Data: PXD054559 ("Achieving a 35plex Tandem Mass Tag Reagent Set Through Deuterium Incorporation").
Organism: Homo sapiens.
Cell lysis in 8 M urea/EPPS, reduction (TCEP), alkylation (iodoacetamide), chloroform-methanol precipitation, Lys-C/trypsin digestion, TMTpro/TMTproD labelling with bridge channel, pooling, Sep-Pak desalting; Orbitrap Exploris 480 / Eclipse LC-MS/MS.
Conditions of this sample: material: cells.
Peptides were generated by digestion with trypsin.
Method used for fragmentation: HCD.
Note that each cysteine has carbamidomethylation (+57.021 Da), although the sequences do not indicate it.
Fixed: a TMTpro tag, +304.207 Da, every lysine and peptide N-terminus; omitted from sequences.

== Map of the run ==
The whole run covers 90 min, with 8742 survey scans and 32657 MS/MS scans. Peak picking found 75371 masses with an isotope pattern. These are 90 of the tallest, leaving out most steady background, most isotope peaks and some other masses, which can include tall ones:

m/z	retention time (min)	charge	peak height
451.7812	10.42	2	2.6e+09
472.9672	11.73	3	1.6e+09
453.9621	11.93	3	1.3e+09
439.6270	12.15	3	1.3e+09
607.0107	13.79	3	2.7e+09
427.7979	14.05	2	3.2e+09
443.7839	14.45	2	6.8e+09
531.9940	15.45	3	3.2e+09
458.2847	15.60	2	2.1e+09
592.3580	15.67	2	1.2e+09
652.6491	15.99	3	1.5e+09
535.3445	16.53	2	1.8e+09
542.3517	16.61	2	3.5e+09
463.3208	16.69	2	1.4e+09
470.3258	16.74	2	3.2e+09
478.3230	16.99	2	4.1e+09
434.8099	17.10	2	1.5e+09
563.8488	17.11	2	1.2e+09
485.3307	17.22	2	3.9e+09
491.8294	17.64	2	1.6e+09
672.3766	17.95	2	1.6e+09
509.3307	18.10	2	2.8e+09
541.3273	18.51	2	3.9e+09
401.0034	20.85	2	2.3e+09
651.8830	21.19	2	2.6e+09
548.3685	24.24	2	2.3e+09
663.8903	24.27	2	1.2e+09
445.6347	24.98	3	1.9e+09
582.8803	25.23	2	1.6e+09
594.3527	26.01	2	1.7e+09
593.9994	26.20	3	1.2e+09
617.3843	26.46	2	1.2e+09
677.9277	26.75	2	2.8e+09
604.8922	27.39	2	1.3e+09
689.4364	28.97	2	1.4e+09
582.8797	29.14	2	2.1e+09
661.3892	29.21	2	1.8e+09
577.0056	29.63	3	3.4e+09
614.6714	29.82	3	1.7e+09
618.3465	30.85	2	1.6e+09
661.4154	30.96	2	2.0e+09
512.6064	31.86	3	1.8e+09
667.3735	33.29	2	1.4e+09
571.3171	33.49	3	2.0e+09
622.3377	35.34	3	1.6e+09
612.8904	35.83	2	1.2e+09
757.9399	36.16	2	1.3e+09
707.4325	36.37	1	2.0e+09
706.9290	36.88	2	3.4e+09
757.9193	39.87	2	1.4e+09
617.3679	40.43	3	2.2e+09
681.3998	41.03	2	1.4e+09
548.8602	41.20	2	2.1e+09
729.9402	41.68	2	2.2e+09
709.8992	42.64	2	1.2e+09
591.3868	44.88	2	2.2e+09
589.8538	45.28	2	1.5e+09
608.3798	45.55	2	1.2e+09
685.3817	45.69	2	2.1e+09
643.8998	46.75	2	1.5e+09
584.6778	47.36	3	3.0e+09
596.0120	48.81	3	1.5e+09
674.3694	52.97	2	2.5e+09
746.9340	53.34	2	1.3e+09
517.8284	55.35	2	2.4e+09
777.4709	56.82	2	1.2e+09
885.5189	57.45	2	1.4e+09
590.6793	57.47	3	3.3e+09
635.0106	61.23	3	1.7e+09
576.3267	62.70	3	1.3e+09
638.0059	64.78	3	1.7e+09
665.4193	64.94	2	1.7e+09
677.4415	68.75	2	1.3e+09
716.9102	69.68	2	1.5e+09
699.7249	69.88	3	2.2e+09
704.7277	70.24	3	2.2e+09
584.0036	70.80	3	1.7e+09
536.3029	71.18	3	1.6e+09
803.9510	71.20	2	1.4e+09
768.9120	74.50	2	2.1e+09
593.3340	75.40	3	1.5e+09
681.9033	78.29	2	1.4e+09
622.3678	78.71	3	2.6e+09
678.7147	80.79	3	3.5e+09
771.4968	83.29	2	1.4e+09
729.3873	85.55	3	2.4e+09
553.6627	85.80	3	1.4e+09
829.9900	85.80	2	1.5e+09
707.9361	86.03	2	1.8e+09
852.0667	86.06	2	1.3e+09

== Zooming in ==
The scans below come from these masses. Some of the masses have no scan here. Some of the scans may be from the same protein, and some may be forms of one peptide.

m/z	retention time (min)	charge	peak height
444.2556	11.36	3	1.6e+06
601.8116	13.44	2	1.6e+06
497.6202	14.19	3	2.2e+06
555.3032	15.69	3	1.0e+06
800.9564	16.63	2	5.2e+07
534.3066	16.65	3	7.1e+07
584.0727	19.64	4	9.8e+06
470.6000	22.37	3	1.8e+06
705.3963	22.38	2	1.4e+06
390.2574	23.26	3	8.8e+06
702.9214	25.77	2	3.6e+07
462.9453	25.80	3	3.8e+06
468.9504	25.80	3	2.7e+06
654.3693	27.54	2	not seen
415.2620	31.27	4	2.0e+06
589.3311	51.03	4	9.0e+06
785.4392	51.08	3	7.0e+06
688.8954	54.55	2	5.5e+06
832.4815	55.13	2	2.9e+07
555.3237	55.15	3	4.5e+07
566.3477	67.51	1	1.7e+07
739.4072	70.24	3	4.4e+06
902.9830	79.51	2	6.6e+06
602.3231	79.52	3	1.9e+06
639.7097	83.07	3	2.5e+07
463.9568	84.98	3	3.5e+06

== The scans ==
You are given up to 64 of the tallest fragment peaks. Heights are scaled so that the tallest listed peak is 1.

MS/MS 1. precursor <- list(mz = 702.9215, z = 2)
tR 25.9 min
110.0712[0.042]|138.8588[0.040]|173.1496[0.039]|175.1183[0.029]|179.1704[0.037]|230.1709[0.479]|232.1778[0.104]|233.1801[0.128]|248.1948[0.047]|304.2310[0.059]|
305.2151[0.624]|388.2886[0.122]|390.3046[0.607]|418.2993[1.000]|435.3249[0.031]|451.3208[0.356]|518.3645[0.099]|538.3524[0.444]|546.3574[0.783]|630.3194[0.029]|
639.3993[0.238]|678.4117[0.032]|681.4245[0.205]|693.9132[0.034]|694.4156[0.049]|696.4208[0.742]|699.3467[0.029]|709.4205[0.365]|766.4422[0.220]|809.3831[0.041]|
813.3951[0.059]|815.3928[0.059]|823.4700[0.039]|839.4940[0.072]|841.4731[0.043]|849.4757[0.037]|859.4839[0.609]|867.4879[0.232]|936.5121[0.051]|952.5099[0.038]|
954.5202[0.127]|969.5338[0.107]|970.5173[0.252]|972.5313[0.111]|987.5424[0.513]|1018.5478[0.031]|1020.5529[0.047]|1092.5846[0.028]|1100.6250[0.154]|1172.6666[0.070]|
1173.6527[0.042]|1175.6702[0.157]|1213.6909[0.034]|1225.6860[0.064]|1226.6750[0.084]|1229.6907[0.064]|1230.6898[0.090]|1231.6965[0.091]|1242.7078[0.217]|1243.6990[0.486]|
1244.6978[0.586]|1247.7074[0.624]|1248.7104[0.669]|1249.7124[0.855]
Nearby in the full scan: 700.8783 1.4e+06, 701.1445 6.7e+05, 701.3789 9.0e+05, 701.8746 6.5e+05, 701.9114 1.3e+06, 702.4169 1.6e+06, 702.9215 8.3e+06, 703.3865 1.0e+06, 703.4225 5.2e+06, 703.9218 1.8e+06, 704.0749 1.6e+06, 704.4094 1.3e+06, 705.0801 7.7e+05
Peak identities: y1 (451.3208); y2 (538.3524); y3 (639.3993); y4 (696.4208); y5 (859.4839); y6 (987.5424); b1 (418.2993); b2 (546.3574); b3 (709.4205); b4 (766.4422); b5 (867.4879); b6 (954.5202); y4-H2O (678.4117); y5-H2O (841.4731); y6-H2O (969.5338); y6-NH3 (970.5173); b5-H2O (849.4757); b6-H2O (936.5121); a1 (390.3046); a2 (518.3645); a3 (681.4245); a5 (839.4940); precursor-H2O++ (693.9132); tag ion (305.2151); precursor-H2O++ isotope (694.4156)
Matches:
1. IQYGTSK [0.99]
From: SWI/SNF-related matrix-associated actin-dependent regulator of chromatin subfamily A member 1 (SMARCA1, P28370)

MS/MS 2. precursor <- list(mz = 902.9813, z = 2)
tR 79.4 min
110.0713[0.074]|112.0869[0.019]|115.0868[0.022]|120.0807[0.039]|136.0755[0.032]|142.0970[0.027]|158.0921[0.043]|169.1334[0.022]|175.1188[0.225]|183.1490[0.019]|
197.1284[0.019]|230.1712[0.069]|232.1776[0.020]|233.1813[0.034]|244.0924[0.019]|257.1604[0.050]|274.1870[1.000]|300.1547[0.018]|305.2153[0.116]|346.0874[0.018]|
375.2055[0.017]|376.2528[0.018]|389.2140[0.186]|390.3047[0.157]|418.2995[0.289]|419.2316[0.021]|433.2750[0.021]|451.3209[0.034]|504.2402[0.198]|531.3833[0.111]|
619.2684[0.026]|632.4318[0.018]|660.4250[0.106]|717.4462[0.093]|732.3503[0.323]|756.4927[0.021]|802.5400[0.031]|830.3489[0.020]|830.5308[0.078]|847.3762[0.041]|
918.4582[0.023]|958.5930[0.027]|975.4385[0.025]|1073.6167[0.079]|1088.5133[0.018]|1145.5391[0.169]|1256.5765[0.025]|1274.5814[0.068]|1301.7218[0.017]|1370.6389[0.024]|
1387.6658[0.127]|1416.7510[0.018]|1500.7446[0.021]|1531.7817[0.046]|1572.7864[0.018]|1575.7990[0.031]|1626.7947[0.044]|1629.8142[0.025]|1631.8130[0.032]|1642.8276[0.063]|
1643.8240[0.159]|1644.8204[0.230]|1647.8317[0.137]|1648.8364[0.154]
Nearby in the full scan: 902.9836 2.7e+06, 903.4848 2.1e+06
Peak identities: y1 (175.1188); y2 (274.1870); y3 (389.2140); y4 (504.2402); y5 (619.2684); y6 (732.3503); y7 (847.3762); y8 (975.4385); y9 (1088.5133); y10 (1145.5391); y11 (1274.5814); y12 (1387.6658); b1 (418.2995); b2 (531.3833); b3 (660.4250); b4 (717.4462); b5 (830.5308); b6 (958.5930); b7 (1073.6167); b9 (1301.7218); b10 (1416.7510); b11 (1531.7817); y1-NH3 (158.0921); y2-NH3 (257.1604); y7-NH3 (830.3489); y11-H2O (1256.5765); y12-NH3 (1370.6389); a1 (390.3047); a3 (632.4318); a5 (802.5400); internal QD (244.0924); internal IEG (300.1547); internal DDD (346.0874); imm(R-NH3) (112.0869); tag ion (305.2153)
Matches:
1. IIEGLQDLDDDVR [0.99]
From: TATA-binding protein-associated factor 172 (BTAF1, O14981)

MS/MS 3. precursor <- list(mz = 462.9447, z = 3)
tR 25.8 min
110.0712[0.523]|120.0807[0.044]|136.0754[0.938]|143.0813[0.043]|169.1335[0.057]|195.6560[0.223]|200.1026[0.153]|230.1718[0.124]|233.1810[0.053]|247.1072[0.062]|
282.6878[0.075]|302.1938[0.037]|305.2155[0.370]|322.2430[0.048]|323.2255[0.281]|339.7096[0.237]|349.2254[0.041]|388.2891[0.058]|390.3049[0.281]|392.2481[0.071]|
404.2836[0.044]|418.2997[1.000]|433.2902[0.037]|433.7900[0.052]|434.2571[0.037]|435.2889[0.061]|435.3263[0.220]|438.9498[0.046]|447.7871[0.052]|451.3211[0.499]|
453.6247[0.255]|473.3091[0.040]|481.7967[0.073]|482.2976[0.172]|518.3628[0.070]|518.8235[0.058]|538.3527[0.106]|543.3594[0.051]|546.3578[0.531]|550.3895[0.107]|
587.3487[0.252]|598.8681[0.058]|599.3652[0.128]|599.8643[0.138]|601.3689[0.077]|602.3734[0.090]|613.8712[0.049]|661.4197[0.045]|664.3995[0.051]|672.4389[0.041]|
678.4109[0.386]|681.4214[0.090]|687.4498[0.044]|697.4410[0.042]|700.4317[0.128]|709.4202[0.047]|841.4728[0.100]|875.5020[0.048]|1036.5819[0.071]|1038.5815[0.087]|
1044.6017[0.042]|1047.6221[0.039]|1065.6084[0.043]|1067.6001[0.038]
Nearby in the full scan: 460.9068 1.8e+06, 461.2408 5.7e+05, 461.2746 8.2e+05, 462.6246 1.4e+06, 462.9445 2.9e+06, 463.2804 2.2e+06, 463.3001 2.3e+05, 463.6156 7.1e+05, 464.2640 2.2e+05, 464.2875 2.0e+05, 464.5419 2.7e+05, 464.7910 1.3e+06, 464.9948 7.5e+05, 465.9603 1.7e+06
Against scan 1, this peptide measures about 18.02 Da lighter. The peaks in common include that scan's b1, b2, b3, y1 and y2. Moved by the same mass: that scan's y4 to 678.4109, y5 to 841.4728.
Peak identities: y1 (451.3211); y2 (538.3527); y4 (678.4109); y4++ (339.7096); y5 (841.4728); b1 (418.2997); b2 (546.3578); b3 (709.4202); y3-H2O++ (302.1938); a1 (390.3049); a2 (518.3628); a3 (681.4214); imm(Y) (136.0754); tag ion (305.2155)
Matches:
1. IQYGT(-18.01)SK [0.85]
From: SWI/SNF-related matrix-associated actin-dependent regulator of chromatin subfamily A member 1 (SMARCA1, P28370)

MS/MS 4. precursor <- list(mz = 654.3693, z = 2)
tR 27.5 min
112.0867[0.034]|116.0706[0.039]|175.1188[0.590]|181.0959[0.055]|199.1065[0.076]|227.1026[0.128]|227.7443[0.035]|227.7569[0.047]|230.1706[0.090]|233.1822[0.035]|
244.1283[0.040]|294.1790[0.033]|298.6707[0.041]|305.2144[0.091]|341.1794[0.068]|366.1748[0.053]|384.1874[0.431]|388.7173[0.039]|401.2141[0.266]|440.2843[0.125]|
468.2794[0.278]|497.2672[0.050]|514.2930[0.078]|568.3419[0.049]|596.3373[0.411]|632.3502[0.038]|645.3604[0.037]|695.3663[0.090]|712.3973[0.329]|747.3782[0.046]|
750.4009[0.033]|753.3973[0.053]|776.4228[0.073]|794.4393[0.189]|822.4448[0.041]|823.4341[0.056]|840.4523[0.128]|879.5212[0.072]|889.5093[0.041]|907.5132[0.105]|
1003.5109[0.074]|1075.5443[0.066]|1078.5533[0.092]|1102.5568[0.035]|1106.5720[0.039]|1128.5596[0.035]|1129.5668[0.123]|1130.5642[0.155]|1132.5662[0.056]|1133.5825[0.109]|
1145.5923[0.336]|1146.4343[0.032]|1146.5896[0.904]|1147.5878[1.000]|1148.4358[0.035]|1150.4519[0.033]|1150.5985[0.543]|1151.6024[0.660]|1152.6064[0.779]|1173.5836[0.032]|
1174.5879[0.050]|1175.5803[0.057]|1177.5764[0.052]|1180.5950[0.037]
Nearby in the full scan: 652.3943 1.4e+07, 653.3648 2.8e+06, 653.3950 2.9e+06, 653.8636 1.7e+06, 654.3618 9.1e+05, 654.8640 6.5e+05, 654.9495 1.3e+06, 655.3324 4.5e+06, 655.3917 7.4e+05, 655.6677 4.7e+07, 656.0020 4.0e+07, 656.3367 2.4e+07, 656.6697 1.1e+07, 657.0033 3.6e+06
Peak identities: y1 (175.1188); y3 (401.2141); y4 (514.2930); y6 (712.3973); y7 (840.4523); b1 (468.2794); b2 (596.3373); b4 (794.4393); b5 (907.5132); y3-NH3 (384.1874); y4-NH3 (497.2672); y6-NH3 (695.3663); y7-H2O (822.4448); y7-NH3 (823.4341); b4-H2O (776.4228); b5-H2O (889.5093); a1 (440.2843); a2 (568.3419); a5 (879.5212); precursor-H2O++ (645.3604); imm(R-NH3) (112.0867); tag ion (305.2144)
Matches:
1. YQPTLPER [0.99]
From: Glycoprotein-N-acetylgalactosamine 3-beta-galactosyltransferase 1 (C1GALT1, Q9NS00)

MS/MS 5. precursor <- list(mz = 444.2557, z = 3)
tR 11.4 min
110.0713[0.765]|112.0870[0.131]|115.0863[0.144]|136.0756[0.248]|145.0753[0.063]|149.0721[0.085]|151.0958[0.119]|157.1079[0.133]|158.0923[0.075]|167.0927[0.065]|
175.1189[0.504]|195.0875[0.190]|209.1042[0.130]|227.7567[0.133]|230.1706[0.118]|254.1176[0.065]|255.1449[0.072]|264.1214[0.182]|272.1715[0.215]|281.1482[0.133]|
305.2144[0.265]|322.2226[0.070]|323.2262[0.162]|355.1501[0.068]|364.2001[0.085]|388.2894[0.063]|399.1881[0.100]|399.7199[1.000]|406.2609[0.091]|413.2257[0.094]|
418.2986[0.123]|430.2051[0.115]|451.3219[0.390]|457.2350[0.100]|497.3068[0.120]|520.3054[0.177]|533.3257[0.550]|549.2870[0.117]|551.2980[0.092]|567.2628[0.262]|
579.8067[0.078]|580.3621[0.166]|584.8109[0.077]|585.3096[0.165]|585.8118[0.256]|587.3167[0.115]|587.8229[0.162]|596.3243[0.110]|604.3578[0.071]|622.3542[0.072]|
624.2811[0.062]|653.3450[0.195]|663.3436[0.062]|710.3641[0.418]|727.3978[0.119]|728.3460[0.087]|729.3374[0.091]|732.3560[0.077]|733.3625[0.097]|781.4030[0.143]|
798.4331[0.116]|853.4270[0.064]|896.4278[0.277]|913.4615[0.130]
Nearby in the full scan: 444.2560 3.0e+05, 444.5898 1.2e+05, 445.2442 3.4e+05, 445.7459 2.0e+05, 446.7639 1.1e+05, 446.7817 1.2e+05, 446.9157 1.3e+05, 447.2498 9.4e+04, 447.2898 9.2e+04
Peak identities: y1 (175.1189); y2 (272.1715); y7 (727.3978); y7++ (364.2001); y8 (798.4331); y8++ (399.7199); y9 (913.4615); y9++ (457.2350); b1 (418.2986); b2 (533.3257); b3 (604.3578); y1-H2O (157.1079); y1-NH3 (158.0923); y2-NH3 (255.1449); y5-NH3 (596.3243); y6-NH3 (653.3450); y7-NH3 (710.3641); y8-NH3 (781.4030); y9-NH3 (896.4278); imm(R-NH3) (112.0870); tag ion (305.2144)
Matches:
1. LDAGGGQRPR [0.99]
From: 2-aminoethanethiol dioxygenase (ADO, Q96SZ5)

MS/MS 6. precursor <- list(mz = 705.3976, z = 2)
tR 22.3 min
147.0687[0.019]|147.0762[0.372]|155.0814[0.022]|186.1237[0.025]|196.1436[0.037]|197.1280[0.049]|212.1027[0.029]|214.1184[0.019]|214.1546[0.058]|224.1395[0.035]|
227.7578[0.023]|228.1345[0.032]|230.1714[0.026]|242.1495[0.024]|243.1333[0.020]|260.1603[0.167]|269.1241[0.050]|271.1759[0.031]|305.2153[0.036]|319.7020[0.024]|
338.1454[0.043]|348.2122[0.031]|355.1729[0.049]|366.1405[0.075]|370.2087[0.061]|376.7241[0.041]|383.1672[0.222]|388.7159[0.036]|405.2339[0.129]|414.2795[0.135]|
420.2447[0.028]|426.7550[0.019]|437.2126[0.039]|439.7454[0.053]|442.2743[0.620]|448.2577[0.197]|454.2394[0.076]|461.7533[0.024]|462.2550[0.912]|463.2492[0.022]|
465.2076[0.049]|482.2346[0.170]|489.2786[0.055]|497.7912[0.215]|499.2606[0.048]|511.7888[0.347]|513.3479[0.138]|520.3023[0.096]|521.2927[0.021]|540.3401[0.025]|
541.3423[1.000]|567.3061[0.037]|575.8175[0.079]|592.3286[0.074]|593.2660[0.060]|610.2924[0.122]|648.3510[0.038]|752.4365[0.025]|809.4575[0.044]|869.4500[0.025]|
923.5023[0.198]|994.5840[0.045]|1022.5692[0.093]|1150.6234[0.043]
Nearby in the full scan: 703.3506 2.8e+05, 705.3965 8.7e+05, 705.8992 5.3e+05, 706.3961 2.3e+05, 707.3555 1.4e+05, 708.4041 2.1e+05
Peak identities: y1 (147.0762); y2 (260.1603); y9 (869.4500); b1 (442.2743); b2 (541.3423); b5 (752.4365); b5++ (376.7241); b6 (809.4575); b6++ (405.2339); b7 (923.5023); b7++ (462.2550); b8 (1022.5692); b8++ (511.7888); b9 (1150.6234); b9++ (575.8175); y2-H2O (242.1495); y2-NH3 (243.1333); y3-H2O (370.2087); b9-NH3++ (567.3061); a1 (414.2795); a2 (513.3479); internal PG (155.0814); internal NV-CO (186.1237); internal VP (197.1280); internal PGG (212.1027); internal NV (214.1184); internal VQ (228.1345); internal PGGG (269.1241); internal PGGGN (383.1672); internal PGGGNV (482.2346); tag ion (305.2153)
Matches:
1. HVPGGGNVQIQ [0.99]
From: Microtubule-associated protein 4 (MAP4, P27816)

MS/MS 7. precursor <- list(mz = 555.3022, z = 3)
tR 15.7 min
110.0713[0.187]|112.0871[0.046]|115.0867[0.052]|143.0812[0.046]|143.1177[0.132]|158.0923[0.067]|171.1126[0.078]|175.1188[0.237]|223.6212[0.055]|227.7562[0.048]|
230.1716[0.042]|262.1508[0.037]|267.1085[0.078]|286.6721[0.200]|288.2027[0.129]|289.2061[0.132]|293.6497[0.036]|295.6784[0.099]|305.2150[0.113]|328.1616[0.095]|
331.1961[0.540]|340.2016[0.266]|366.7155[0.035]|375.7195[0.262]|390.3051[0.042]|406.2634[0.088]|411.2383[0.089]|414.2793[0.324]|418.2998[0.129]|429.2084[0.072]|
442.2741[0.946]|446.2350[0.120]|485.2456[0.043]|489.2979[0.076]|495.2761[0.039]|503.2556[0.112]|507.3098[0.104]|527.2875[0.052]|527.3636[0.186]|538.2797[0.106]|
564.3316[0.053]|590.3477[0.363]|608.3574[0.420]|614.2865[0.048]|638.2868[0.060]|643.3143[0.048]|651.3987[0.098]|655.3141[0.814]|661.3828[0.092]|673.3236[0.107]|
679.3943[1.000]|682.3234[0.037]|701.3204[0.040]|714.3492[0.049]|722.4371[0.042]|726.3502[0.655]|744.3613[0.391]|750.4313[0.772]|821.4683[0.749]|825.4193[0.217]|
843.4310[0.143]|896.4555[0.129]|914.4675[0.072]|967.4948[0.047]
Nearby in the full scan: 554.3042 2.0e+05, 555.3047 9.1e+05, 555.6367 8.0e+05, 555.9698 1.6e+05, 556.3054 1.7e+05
Peak identities: y1 (175.1188); y2 (262.1508); y4 (446.2350); y4++ (223.6212); y5 (503.2556); y6++ (293.6497); y7 (673.3236); y8 (744.3613); y9 (843.4310); y10 (914.4675); b1 (406.2634); b2 (507.3098); b3 (608.3574); b4 (679.3943); b5 (750.4313); b6 (821.4683); y1-NH3 (158.0923); y4-NH3 (429.2084); y5-H2O (485.2456); y7-H2O (655.3141); y7-H2O++ (328.1616); y8-H2O (726.3502); y9-H2O (825.4193); y10-H2O (896.4555); y11-H2O (967.4948); b2-H2O (489.2979); b3-H2O (590.3477); b4-H2O (661.3828); a4 (651.3987); a5 (722.4371); internal AA-CO (115.0867); internal AA (143.0812); internal AV-CO (143.1177); internal AV (171.1126); imm(R-NH3) (112.0871); tag ion (305.2150)
Matches:
1. TTTAAAVAST(-18.01)GPSSR [0.65]
2. TTTAAAVAS(-18.01)TGPSSR [0.25]
The peaks do not settle the modification site.
From: Microtubule-associated protein 4 (MAP4, P27816)

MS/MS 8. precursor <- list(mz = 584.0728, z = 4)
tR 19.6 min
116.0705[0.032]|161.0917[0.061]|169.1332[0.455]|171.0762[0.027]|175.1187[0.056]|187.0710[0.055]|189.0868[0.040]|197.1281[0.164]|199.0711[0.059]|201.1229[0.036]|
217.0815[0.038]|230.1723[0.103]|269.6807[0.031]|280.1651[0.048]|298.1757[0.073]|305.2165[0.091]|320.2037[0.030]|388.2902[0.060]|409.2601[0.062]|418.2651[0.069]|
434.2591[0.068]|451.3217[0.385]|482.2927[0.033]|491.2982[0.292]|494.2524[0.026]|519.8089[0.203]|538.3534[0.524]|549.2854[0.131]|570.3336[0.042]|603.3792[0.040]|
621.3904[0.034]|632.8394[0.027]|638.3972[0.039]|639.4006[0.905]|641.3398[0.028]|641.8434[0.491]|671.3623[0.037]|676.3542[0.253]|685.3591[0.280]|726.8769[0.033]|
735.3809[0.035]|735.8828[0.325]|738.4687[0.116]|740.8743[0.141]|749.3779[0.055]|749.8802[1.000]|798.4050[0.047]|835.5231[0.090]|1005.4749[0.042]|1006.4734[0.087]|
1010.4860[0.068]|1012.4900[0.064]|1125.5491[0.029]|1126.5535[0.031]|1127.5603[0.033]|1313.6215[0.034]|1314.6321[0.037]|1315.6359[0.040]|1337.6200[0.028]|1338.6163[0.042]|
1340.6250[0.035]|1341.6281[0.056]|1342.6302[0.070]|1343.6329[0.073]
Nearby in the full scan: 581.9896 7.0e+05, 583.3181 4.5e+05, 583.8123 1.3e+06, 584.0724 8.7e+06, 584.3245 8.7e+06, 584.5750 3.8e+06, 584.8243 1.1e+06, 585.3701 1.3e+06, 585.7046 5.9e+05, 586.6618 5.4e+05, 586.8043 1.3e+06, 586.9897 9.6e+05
Peak identities: y1 (451.3217); y2 (538.3534); y2++ (269.6807); y3 (639.4006); y3++ (320.2037); y4 (738.4687); y5 (835.5231); y5++ (418.2651); b1 (434.2591); b2 (549.2854); b3++ (491.2982); b4++ (519.8089); b6++ (641.8434); b7++ (685.3591); b8++ (749.8802); b9++ (798.4050); y3-H2O (621.3904); y5-H2O++ (409.2601); b3-H2O++ (482.2927); b6-H2O++ (632.8394); b7-H2O++ (676.3542); b8-H2O++ (740.8743); internal TS-CO (161.0917); internal PV-CO (169.1332); internal TS-H2O (171.0762); internal GE (187.0710); internal TS (189.0868); internal PV (197.1281); internal SE-H2O (199.0711); internal VT (201.1229); internal SE (217.0815); internal PVT-H2O (280.1651); internal PVT (298.1757); tag ion (305.2165)
Matches:
1. EDKGEDSEPVTSK [0.99]
From: Protein enabled homolog (ENAH, Q8N8S7)

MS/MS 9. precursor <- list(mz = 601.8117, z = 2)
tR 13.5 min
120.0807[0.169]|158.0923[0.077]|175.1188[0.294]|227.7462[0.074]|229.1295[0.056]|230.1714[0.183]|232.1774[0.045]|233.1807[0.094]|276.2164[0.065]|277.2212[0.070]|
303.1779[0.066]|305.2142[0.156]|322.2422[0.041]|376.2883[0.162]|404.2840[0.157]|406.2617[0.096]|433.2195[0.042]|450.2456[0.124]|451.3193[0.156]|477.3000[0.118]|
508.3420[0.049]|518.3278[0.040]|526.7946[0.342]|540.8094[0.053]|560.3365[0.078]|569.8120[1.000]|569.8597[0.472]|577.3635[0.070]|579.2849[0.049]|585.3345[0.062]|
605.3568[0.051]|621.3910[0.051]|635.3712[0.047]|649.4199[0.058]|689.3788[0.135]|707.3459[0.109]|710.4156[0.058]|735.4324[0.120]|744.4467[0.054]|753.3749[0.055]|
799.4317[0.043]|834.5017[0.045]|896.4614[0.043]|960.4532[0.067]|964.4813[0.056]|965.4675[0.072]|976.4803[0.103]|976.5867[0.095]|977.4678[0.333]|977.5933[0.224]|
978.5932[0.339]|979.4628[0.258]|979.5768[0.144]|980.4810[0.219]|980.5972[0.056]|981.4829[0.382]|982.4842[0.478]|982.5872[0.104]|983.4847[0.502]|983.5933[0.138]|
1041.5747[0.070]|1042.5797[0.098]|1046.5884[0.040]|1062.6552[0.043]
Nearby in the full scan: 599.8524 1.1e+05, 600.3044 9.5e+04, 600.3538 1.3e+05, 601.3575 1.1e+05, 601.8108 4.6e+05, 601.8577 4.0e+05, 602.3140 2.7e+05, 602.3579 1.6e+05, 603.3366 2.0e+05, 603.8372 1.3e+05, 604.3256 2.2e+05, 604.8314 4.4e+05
Peak identities: y1 (175.1188); y2 (303.1779); y3 (450.2456); y4 (579.2849); b1 (406.2617); b2 (477.3000); b4 (753.3749); y1-NH3 (158.0923); y3-NH3 (433.2195); b3-CH4SO (560.3365); b4-CH4SO (689.3788); precursor-CH4SO++ (569.8120); imm(F) (120.0807); tag ion (305.2142)
Matches:
1. TAM(+15.99)EFQR [0.90]
From: SWI/SNF-related matrix-associated actin-dependent regulator of chromatin subfamily A member 1 (SMARCA1, P28370)

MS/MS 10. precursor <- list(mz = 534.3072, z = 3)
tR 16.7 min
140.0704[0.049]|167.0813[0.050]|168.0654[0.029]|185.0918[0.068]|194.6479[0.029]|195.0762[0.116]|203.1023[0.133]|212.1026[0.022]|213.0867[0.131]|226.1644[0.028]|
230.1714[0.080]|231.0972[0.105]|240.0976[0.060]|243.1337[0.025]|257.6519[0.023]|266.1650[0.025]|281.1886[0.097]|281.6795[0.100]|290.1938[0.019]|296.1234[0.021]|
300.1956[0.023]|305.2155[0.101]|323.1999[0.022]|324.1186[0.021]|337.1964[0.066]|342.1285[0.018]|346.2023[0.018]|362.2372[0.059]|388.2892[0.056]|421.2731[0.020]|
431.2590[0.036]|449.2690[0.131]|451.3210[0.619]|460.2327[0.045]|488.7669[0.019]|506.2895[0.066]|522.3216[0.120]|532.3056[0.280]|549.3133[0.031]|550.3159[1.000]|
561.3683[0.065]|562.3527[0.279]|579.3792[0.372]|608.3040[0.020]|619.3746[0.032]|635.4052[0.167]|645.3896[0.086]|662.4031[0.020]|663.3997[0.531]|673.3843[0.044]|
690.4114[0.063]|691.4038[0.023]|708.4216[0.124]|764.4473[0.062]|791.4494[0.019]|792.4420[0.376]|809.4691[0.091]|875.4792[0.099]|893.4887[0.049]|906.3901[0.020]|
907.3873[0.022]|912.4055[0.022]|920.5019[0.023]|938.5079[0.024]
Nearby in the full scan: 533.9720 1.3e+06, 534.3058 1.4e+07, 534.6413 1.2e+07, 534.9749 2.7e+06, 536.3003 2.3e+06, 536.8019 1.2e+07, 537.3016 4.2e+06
Peak identities: y1 (451.3210); y1++ (226.1644); y2 (579.3792); y2++ (290.1938); y3 (708.4216); y4 (809.4691); y5 (938.5079); b1 (362.2372); b2 (449.2690); b3 (550.3159); b4 (663.3997); b5 (792.4420); b6 (893.4887); y2-H2O (561.3683); y2-NH3 (562.3527); y2-NH3++ (281.6795); y3-H2O (690.4114); y3-NH3++ (346.2023); y5-H2O (920.5019); b2-H2O (431.2590); b3-H2O (532.3056); b4-H2O (645.3896); b6-H2O (875.4792); a2 (421.2731); a3 (522.3216); a4 (635.4052); a5 (764.4473); internal ET-CO (203.1023); internal ET-H2O (213.0867); internal ET (231.0972); internal IE (243.1337); tag ion (305.2155)
Matches:
1. GSTIETEQK [0.99]
From: Protein enabled homolog (ENAH, Q8N8S7)

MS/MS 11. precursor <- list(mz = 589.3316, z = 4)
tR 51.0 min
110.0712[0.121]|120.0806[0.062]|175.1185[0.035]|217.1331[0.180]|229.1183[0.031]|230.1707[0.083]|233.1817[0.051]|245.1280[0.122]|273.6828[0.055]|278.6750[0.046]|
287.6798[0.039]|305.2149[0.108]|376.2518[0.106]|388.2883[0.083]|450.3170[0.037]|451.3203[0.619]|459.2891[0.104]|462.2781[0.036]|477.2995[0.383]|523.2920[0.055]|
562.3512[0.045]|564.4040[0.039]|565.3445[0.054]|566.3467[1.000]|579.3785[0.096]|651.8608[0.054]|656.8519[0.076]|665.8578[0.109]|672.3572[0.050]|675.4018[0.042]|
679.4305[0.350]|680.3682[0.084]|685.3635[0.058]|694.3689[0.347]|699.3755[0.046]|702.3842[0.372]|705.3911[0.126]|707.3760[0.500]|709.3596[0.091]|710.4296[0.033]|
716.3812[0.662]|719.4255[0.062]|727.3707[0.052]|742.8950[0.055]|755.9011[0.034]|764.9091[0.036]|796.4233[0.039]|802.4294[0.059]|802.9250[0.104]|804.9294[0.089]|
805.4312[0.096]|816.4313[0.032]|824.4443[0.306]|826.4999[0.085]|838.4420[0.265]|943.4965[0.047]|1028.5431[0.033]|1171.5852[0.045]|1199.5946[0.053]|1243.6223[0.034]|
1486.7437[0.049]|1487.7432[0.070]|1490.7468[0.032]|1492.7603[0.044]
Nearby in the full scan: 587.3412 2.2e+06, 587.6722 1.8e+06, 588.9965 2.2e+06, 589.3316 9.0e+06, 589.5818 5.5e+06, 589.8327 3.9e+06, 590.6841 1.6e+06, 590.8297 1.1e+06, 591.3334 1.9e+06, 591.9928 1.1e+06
Peak identities: y1 (451.3203); y2 (566.3467); y3 (679.4305); y4 (826.4999); y5++ (462.2781); b1 (376.2518); b2 (477.2995); b4 (705.3911); b7++ (523.2920); b10++ (665.8578); b11++ (716.3812); b12++ (764.9091); b13++ (838.4420); b2-H2O (459.2891); b7-NH3 (1028.5431); b10-H2O++ (656.8519); b11-H2O++ (707.3760); b12-H2O++ (755.9011); b15-H2O++ (943.4965); internal PF-CO (217.1331); internal ID (229.1183); internal PF (245.1280); imm(F) (120.0806); tag ion (305.2149)
Matches:
1. ATPMPSRPSTTPFIDK [0.99]
From: Microtubule-associated protein 4 (MAP4, P27816)

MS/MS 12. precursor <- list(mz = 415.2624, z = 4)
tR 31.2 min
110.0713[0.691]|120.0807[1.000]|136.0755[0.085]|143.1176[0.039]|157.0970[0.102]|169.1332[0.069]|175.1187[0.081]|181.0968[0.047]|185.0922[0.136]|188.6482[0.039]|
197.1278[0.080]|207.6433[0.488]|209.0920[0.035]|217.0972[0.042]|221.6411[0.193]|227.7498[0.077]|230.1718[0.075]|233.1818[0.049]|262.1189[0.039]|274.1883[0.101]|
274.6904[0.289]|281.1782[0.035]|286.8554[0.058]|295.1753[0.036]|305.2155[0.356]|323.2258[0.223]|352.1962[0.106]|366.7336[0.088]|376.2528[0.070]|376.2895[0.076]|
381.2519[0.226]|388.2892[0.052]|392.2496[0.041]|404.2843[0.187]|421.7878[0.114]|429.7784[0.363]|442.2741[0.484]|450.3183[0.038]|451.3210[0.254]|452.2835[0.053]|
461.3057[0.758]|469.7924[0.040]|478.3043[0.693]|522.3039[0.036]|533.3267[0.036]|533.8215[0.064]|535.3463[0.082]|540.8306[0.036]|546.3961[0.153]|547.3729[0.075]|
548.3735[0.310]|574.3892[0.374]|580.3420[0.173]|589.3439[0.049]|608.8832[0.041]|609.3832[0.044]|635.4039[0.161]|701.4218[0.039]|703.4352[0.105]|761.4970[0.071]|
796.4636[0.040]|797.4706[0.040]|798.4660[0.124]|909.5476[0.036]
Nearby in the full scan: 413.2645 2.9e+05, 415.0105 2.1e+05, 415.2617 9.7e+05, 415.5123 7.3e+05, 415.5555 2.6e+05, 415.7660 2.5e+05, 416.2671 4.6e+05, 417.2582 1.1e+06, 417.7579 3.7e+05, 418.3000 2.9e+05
Peak identities: y1 (175.1187); y4 (761.4970); y4++ (381.2519); y5++ (429.7784); y5+++ (286.8554); y6++ (478.3043); b1 (404.2843); b2 (461.3057); b3 (574.3892); b4 (703.4352); y6-NH3++ (469.7924); y7-H2O++ (533.8215); a1 (376.2895); a3 (546.3961); tag ion (305.2155)
Matches:
1. VGLEPPPGKR [0.99]
From: Cancer-related nucleoside-triphosphatase (NTPCR, Q9BSD7)

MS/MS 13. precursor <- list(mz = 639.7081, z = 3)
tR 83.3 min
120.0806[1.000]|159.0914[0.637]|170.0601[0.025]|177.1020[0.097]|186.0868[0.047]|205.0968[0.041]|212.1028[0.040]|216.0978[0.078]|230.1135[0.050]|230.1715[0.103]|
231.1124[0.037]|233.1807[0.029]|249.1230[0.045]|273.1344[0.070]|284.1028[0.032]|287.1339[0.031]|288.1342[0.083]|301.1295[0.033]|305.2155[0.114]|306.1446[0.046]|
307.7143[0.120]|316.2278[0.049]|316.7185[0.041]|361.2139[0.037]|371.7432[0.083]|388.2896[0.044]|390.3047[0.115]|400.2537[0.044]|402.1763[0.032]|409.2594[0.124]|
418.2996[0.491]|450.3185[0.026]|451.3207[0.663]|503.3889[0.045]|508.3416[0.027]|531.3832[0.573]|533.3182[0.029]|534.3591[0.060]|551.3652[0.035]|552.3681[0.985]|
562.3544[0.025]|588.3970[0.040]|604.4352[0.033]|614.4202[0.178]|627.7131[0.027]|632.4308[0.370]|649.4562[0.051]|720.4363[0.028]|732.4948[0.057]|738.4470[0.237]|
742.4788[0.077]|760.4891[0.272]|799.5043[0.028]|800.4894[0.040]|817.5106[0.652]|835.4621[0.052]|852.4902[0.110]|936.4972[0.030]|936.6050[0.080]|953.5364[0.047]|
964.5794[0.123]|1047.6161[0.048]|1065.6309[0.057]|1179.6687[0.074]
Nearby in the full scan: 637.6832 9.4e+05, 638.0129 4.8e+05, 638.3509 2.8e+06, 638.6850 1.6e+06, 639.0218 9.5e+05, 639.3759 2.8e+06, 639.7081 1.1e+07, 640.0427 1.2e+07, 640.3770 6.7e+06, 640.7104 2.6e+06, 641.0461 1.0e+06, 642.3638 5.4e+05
Peak identities: y1 (451.3207); y2 (552.3681); y3 (738.4470); y4 (852.4902); y5 (953.5364); b1 (418.2996); b2 (531.3832); b3 (632.4308); b4 (760.4891); b5 (817.5106); b6 (964.5794); b7 (1065.6309); b8 (1179.6687); y2-H2O (534.3591); y3-H2O (720.4363); y3-NH3++ (361.2139); y4-NH3 (835.4621); b3-H2O (614.4202); b4-H2O (742.4788); b5-H2O (799.5043); b5-NH3 (800.4894); b7-H2O (1047.6161); a1 (390.3047); a2 (503.3889); a3 (604.4352); a4 (732.4948); internal GF-CO (177.1020); internal QG (186.0868); internal GF (205.0968); internal TQ-H2O (212.1028); internal TN (216.0978); internal TQ (230.1135); internal FT-H2O (231.1124); internal FT (249.1230); internal NW-CO (273.1344); internal TQG (287.1339); internal WT (288.1342); internal NW (301.1295); internal GFT (306.1446); internal TNW (402.1763); imm(F) (120.0806); imm(W) (159.0914); tag ion (305.2155)
Matches:
1. LLTQGFTNWTK [0.99]
From: SWI/SNF-related matrix-associated actin-dependent regulator of chromatin subfamily A member 1 (SMARCA1, P28370)

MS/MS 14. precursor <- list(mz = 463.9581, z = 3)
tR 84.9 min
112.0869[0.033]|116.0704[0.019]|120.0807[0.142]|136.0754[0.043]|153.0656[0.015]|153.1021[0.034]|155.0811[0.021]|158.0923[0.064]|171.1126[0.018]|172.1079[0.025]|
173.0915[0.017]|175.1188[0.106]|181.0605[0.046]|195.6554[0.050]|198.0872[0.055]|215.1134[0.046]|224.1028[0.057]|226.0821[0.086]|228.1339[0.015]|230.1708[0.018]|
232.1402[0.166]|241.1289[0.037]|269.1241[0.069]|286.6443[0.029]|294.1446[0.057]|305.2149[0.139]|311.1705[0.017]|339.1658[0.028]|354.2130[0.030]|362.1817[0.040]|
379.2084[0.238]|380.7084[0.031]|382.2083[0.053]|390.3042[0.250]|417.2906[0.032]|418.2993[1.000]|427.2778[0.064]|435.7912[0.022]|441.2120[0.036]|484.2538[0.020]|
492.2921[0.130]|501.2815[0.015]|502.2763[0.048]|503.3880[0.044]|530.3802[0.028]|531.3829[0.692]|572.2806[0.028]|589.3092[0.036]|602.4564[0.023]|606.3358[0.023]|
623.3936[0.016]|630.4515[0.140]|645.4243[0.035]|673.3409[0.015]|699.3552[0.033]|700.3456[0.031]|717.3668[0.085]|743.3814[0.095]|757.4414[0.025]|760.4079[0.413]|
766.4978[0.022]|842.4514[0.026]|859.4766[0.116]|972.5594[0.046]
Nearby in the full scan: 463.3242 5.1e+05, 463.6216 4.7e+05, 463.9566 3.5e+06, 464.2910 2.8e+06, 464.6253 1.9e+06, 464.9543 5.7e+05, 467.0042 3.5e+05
Peak identities: y1 (175.1188); y2 (232.1402); y3 (379.2084); y4 (492.2921); y5 (606.3358); y7 (760.4079); y7++ (380.7084); y8 (859.4766); y9 (972.5594); b1 (418.2993); b2 (531.3829); b3 (630.4515); y1-NH3 (158.0923); y2-NH3 (215.1134); y3-NH3 (362.1817); y5-NH3 (589.3092); y7-NH3 (743.3814); y8-NH3 (842.4514); a1 (390.3042); a2 (503.3880); a3 (602.4564); internal AT(-18.01) (155.0811); internal VA (171.1126); internal T(-18.01)N (198.0872); internal NL (228.1339); internal AT(-18.01)N (269.1241); internal T(-18.01)NL (311.1705); internal AT(-18.01)NL (382.2083); imm(R-NH3) (112.0869); imm(F) (120.0807); tag ion (305.2149)
Matches:
1. ILVAT(-18.01)NLFGR [0.90]
From: Spliceosome RNA helicase DDX39B (DDX39B, Q13838) (or a close relative)

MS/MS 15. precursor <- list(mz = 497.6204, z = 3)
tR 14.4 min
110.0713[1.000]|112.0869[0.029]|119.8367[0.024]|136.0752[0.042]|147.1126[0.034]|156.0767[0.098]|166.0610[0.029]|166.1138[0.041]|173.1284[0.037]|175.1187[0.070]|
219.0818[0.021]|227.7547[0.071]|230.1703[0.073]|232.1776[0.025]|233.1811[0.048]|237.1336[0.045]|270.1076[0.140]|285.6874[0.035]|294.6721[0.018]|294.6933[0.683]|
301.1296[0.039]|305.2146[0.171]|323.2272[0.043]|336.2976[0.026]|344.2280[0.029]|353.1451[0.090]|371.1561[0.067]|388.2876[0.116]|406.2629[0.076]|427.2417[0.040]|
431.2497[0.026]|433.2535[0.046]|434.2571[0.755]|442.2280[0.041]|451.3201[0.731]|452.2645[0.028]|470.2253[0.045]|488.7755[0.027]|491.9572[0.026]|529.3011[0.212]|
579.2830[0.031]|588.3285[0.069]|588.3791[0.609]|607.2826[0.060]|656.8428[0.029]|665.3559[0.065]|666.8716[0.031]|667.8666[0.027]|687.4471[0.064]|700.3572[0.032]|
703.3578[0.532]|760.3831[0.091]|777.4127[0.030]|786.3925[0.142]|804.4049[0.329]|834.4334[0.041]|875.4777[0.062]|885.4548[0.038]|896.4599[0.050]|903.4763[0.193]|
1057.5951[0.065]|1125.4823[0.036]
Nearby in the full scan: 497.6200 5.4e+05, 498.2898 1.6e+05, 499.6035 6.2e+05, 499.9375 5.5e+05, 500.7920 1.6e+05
Peak identities: y1 (451.3201); y2 (588.3791); y2++ (294.6933); y3 (687.4471); y3++ (344.2280); y5++ (452.2645); y7 (1057.5951); y7++ (529.3011); b1 (434.2571); b3 (588.3285); b4 (703.3578); b5 (804.4049); b6 (903.4763); b5-H2O (786.3925); a1 (406.2629); a6 (875.4777); internal VH (237.1336); internal PGD (270.1076); internal PGDT (371.1561); internal PGDTV (470.2253); internal PGDTVH (607.2826); imm(H) (110.0713); tag ion (305.2146)
Matches:
1. EPGDTVHK [0.99]
From: p21-activated protein kinase-interacting protein 1 (PAK1IP1, Q9NWT1)

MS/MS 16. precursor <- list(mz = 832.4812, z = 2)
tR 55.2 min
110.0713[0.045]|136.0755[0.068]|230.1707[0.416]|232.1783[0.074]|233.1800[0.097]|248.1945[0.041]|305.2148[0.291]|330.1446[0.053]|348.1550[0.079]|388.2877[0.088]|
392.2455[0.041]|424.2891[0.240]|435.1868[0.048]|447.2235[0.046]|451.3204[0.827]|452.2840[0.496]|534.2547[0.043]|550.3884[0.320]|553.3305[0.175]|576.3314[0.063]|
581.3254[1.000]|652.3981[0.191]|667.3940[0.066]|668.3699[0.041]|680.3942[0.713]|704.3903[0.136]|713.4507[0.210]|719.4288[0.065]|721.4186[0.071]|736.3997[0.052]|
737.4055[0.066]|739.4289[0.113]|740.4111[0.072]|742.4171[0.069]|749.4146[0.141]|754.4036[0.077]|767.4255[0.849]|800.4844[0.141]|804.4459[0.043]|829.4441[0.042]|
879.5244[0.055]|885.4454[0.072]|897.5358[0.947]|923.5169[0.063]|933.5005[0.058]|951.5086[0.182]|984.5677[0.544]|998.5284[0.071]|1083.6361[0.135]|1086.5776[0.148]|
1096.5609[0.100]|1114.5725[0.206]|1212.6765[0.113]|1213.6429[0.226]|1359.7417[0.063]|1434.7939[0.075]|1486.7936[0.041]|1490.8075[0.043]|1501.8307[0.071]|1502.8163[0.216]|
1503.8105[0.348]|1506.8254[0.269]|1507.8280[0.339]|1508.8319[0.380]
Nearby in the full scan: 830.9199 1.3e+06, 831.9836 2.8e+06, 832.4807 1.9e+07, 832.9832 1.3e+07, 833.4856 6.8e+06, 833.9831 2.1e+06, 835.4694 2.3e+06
Peak identities: y1 (451.3204); y2 (550.3884); y3 (713.4507); y4 (800.4844); y5 (897.5358); y6 (984.5677); y7 (1083.6361); y8 (1212.6765); b1 (452.2840); b2 (581.3254); b3 (680.3942); b4 (767.4255); b6 (951.5086); b7 (1114.5725); b8 (1213.6429); y5-H2O (879.5244); b4-H2O (749.4146); b6-H2O (933.5005); b7-H2O (1096.5609); a1 (424.2891); a2 (553.3305); a3 (652.3981); a4 (739.4289); a6 (923.5169); a7 (1086.5776); internal PSY-H2O (330.1446); internal PSY (348.1550); internal SPSY (435.1868); internal PSYV (447.2235); imm(Y) (136.0755); tag ion (305.2148)
Matches:
1. FEVSPSYVK [0.99]
From: SWI/SNF-related matrix-associated actin-dependent regulator of chromatin subfamily A member 1 (SMARCA1, P28370)

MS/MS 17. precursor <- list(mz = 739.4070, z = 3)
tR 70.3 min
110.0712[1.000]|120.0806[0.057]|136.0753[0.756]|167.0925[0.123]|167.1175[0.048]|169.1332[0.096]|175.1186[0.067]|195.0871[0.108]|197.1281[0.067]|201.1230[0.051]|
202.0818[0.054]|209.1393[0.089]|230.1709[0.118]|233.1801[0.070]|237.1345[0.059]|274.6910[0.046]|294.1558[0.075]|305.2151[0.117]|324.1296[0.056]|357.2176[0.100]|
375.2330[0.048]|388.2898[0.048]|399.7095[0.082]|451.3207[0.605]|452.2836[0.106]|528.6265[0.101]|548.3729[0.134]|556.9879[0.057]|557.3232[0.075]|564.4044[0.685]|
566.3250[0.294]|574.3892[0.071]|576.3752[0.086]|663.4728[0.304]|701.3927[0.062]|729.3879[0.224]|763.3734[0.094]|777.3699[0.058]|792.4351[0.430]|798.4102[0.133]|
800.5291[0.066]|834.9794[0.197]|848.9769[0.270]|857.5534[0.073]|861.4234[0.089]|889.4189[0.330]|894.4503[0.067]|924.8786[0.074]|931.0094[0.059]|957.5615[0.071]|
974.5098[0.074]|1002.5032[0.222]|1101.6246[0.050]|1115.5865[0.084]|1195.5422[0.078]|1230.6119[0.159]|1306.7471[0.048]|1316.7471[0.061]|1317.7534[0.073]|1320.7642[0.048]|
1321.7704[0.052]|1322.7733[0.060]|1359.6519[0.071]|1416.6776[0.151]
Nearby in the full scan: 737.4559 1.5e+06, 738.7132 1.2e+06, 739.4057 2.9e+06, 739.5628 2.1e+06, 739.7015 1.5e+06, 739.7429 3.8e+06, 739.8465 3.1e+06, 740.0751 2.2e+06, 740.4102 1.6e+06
Peak identities: y1 (451.3207); y2 (564.4044); y3 (663.4728); y4 (800.5291); y5 (857.5534); y7 (1101.6246); b1 (452.2836); b2 (566.3250); b3 (729.3879); b4 (889.4189); b5 (1002.5032); b6 (1115.5865); b7 (1230.6119); b8 (1359.6519); b9 (1416.6776); b10++ (777.3699); a3 (701.3927); a4 (861.4234); a5 (974.5098); internal GH-CO (167.0925); internal GH (195.0871); internal HV-CO (209.1393); internal HV (237.1345); internal GHV (294.1558); internal EGH (324.1296); imm(H) (110.0712); imm(F) (120.0806); imm(Y) (136.0753); tag ion (305.2151)
Matches:
1. FNYCILDEGHVIK [0.99]
From: TATA-binding protein-associated factor 172 (BTAF1, O14981)

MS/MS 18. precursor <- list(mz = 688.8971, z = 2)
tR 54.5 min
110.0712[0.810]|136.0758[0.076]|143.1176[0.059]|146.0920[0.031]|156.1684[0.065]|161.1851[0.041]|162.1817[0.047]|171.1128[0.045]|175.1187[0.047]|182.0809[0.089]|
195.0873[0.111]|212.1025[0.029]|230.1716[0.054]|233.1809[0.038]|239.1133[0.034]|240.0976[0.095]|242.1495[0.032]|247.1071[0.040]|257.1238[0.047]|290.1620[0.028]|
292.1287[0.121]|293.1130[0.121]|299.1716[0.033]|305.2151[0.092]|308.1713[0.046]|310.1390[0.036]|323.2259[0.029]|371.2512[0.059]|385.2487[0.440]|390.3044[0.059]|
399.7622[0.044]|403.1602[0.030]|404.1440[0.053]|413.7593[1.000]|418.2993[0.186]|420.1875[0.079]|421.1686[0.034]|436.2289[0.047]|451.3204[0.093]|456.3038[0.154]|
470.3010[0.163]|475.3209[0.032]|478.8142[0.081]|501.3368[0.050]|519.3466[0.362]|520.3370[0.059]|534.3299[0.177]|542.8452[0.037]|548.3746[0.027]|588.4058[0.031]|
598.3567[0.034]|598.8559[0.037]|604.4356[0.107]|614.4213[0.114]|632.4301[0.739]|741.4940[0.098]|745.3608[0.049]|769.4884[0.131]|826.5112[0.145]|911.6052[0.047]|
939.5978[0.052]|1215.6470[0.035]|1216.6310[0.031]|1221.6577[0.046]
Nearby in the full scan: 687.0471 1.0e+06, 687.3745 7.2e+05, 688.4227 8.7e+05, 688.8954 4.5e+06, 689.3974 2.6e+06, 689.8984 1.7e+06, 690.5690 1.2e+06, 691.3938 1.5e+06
Peak identities: y1 (182.0809); y2 (310.1390); y6 (745.3608); b1 (418.2993); b2 (519.3466); b3 (632.4301); b4 (769.4884); b4++ (385.2487); b5 (826.5112); b5++ (413.7593); b6 (939.5978); b6++ (470.3010); b7++ (534.3299); b8++ (598.3567); y2-H2O (292.1287); y2-NH3 (293.1130); y3-H2O (420.1875); y3-NH3 (421.1686); b2-H2O (501.3368); b3-H2O (614.4213); a1 (390.3044); a3 (604.4356); a4 (741.4940); a6 (911.6052); internal GL-CO (143.1176); internal GL (171.1128); internal HG (195.0873); internal LQ (242.1495); internal QQ (257.1238); internal GLQ (299.1716); internal LHG (308.1713); internal HGLQ (436.2289); imm(H) (110.0712); imm(Y) (136.0758); tag ion (305.2151); b8++ isotope (598.8559)
Matches:
1. LTLHGLQQY [0.99]
From: Spliceosome RNA helicase DDX39B (DDX39B, Q13838) (or a close relative)

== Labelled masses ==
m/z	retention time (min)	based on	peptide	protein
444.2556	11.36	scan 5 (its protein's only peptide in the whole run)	LDAGGGQRPR	ADO (rests on one peptide)
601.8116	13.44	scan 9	TAM(+15.99)EFQR	SMARCA1
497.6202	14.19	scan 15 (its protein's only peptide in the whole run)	EPGDTVHK	PAK1IP1 (rests on one peptide)
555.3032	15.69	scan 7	TTTAAAVAST(-18.01)GPSSR (site uncertain)	MAP4
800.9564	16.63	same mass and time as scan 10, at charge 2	GSTIETEQK	ENAH
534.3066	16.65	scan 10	GSTIETEQK	ENAH
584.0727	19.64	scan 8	EDKGEDSEPVTSK	ENAH
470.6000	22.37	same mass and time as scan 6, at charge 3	HVPGGGNVQIQ	MAP4
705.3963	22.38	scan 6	HVPGGGNVQIQ	MAP4
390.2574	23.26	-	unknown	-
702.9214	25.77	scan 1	IQYGTSK	SMARCA1
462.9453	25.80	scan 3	IQYGT(-18.01)SK	SMARCA1
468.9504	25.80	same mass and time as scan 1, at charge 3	IQYGTSK	SMARCA1
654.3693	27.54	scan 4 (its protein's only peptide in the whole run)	YQPTLPER	C1GALT1 (rests on one peptide)
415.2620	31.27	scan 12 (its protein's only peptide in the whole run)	VGLEPPPGKR	NTPCR (rests on one peptide)
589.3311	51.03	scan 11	ATPMPSRPSTTPFIDK	MAP4
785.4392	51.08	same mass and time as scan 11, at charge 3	ATPMPSRPSTTPFIDK	MAP4
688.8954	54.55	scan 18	LTLHGLQQY	DDX39B (or a close relative)
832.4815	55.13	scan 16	FEVSPSYVK	SMARCA1
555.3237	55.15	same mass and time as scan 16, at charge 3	FEVSPSYVK	SMARCA1
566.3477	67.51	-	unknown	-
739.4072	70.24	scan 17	FNYCILDEGHVIK	BTAF1
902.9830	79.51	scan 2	IIEGLQDLDDDVR	BTAF1
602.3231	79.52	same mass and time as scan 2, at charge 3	IIEGLQDLDDDVR	BTAF1
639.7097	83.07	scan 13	LLTQGFTNWTK	SMARCA1
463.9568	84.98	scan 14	ILVAT(-18.01)NLFGR	DDX39B (or a close relative)

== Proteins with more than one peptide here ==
- Scans 1, 3, 9, 13 and 16: 4 peptides of SWI/SNF-related matrix-associated actin-dependent regulator of chromatin subfamily A member 1 (SMARCA1, P28370). These scans cover residues 171-179, 840-850, 940-946 and 996-1002 of its 1042 residues.
- Scans 2 and 17: 2 peptides of TATA-binding protein-associated factor 172 (BTAF1, O14981). These scans cover residues 435-447 and 1398-1410 of its 1849 residues.
- Scans 6, 7 and 11: 3 peptides of Microtubule-associated protein 4 (MAP4, P27816). These scans cover residues 810-824, 891-906 and 1016-1026 of its 1152 residues.
- Scans 8 and 10: 2 peptides of Protein enabled homolog (ENAH, Q8N8S7). These scans cover residues 462-483 of its 591 residues.
- Scans 14 and 18: 2 peptides of Spliceosome RNA helicase DDX39B (DDX39B, Q13838). These scans cover residues 257-265 and 340-349 of its 428 residues. Each could also come from a close relative.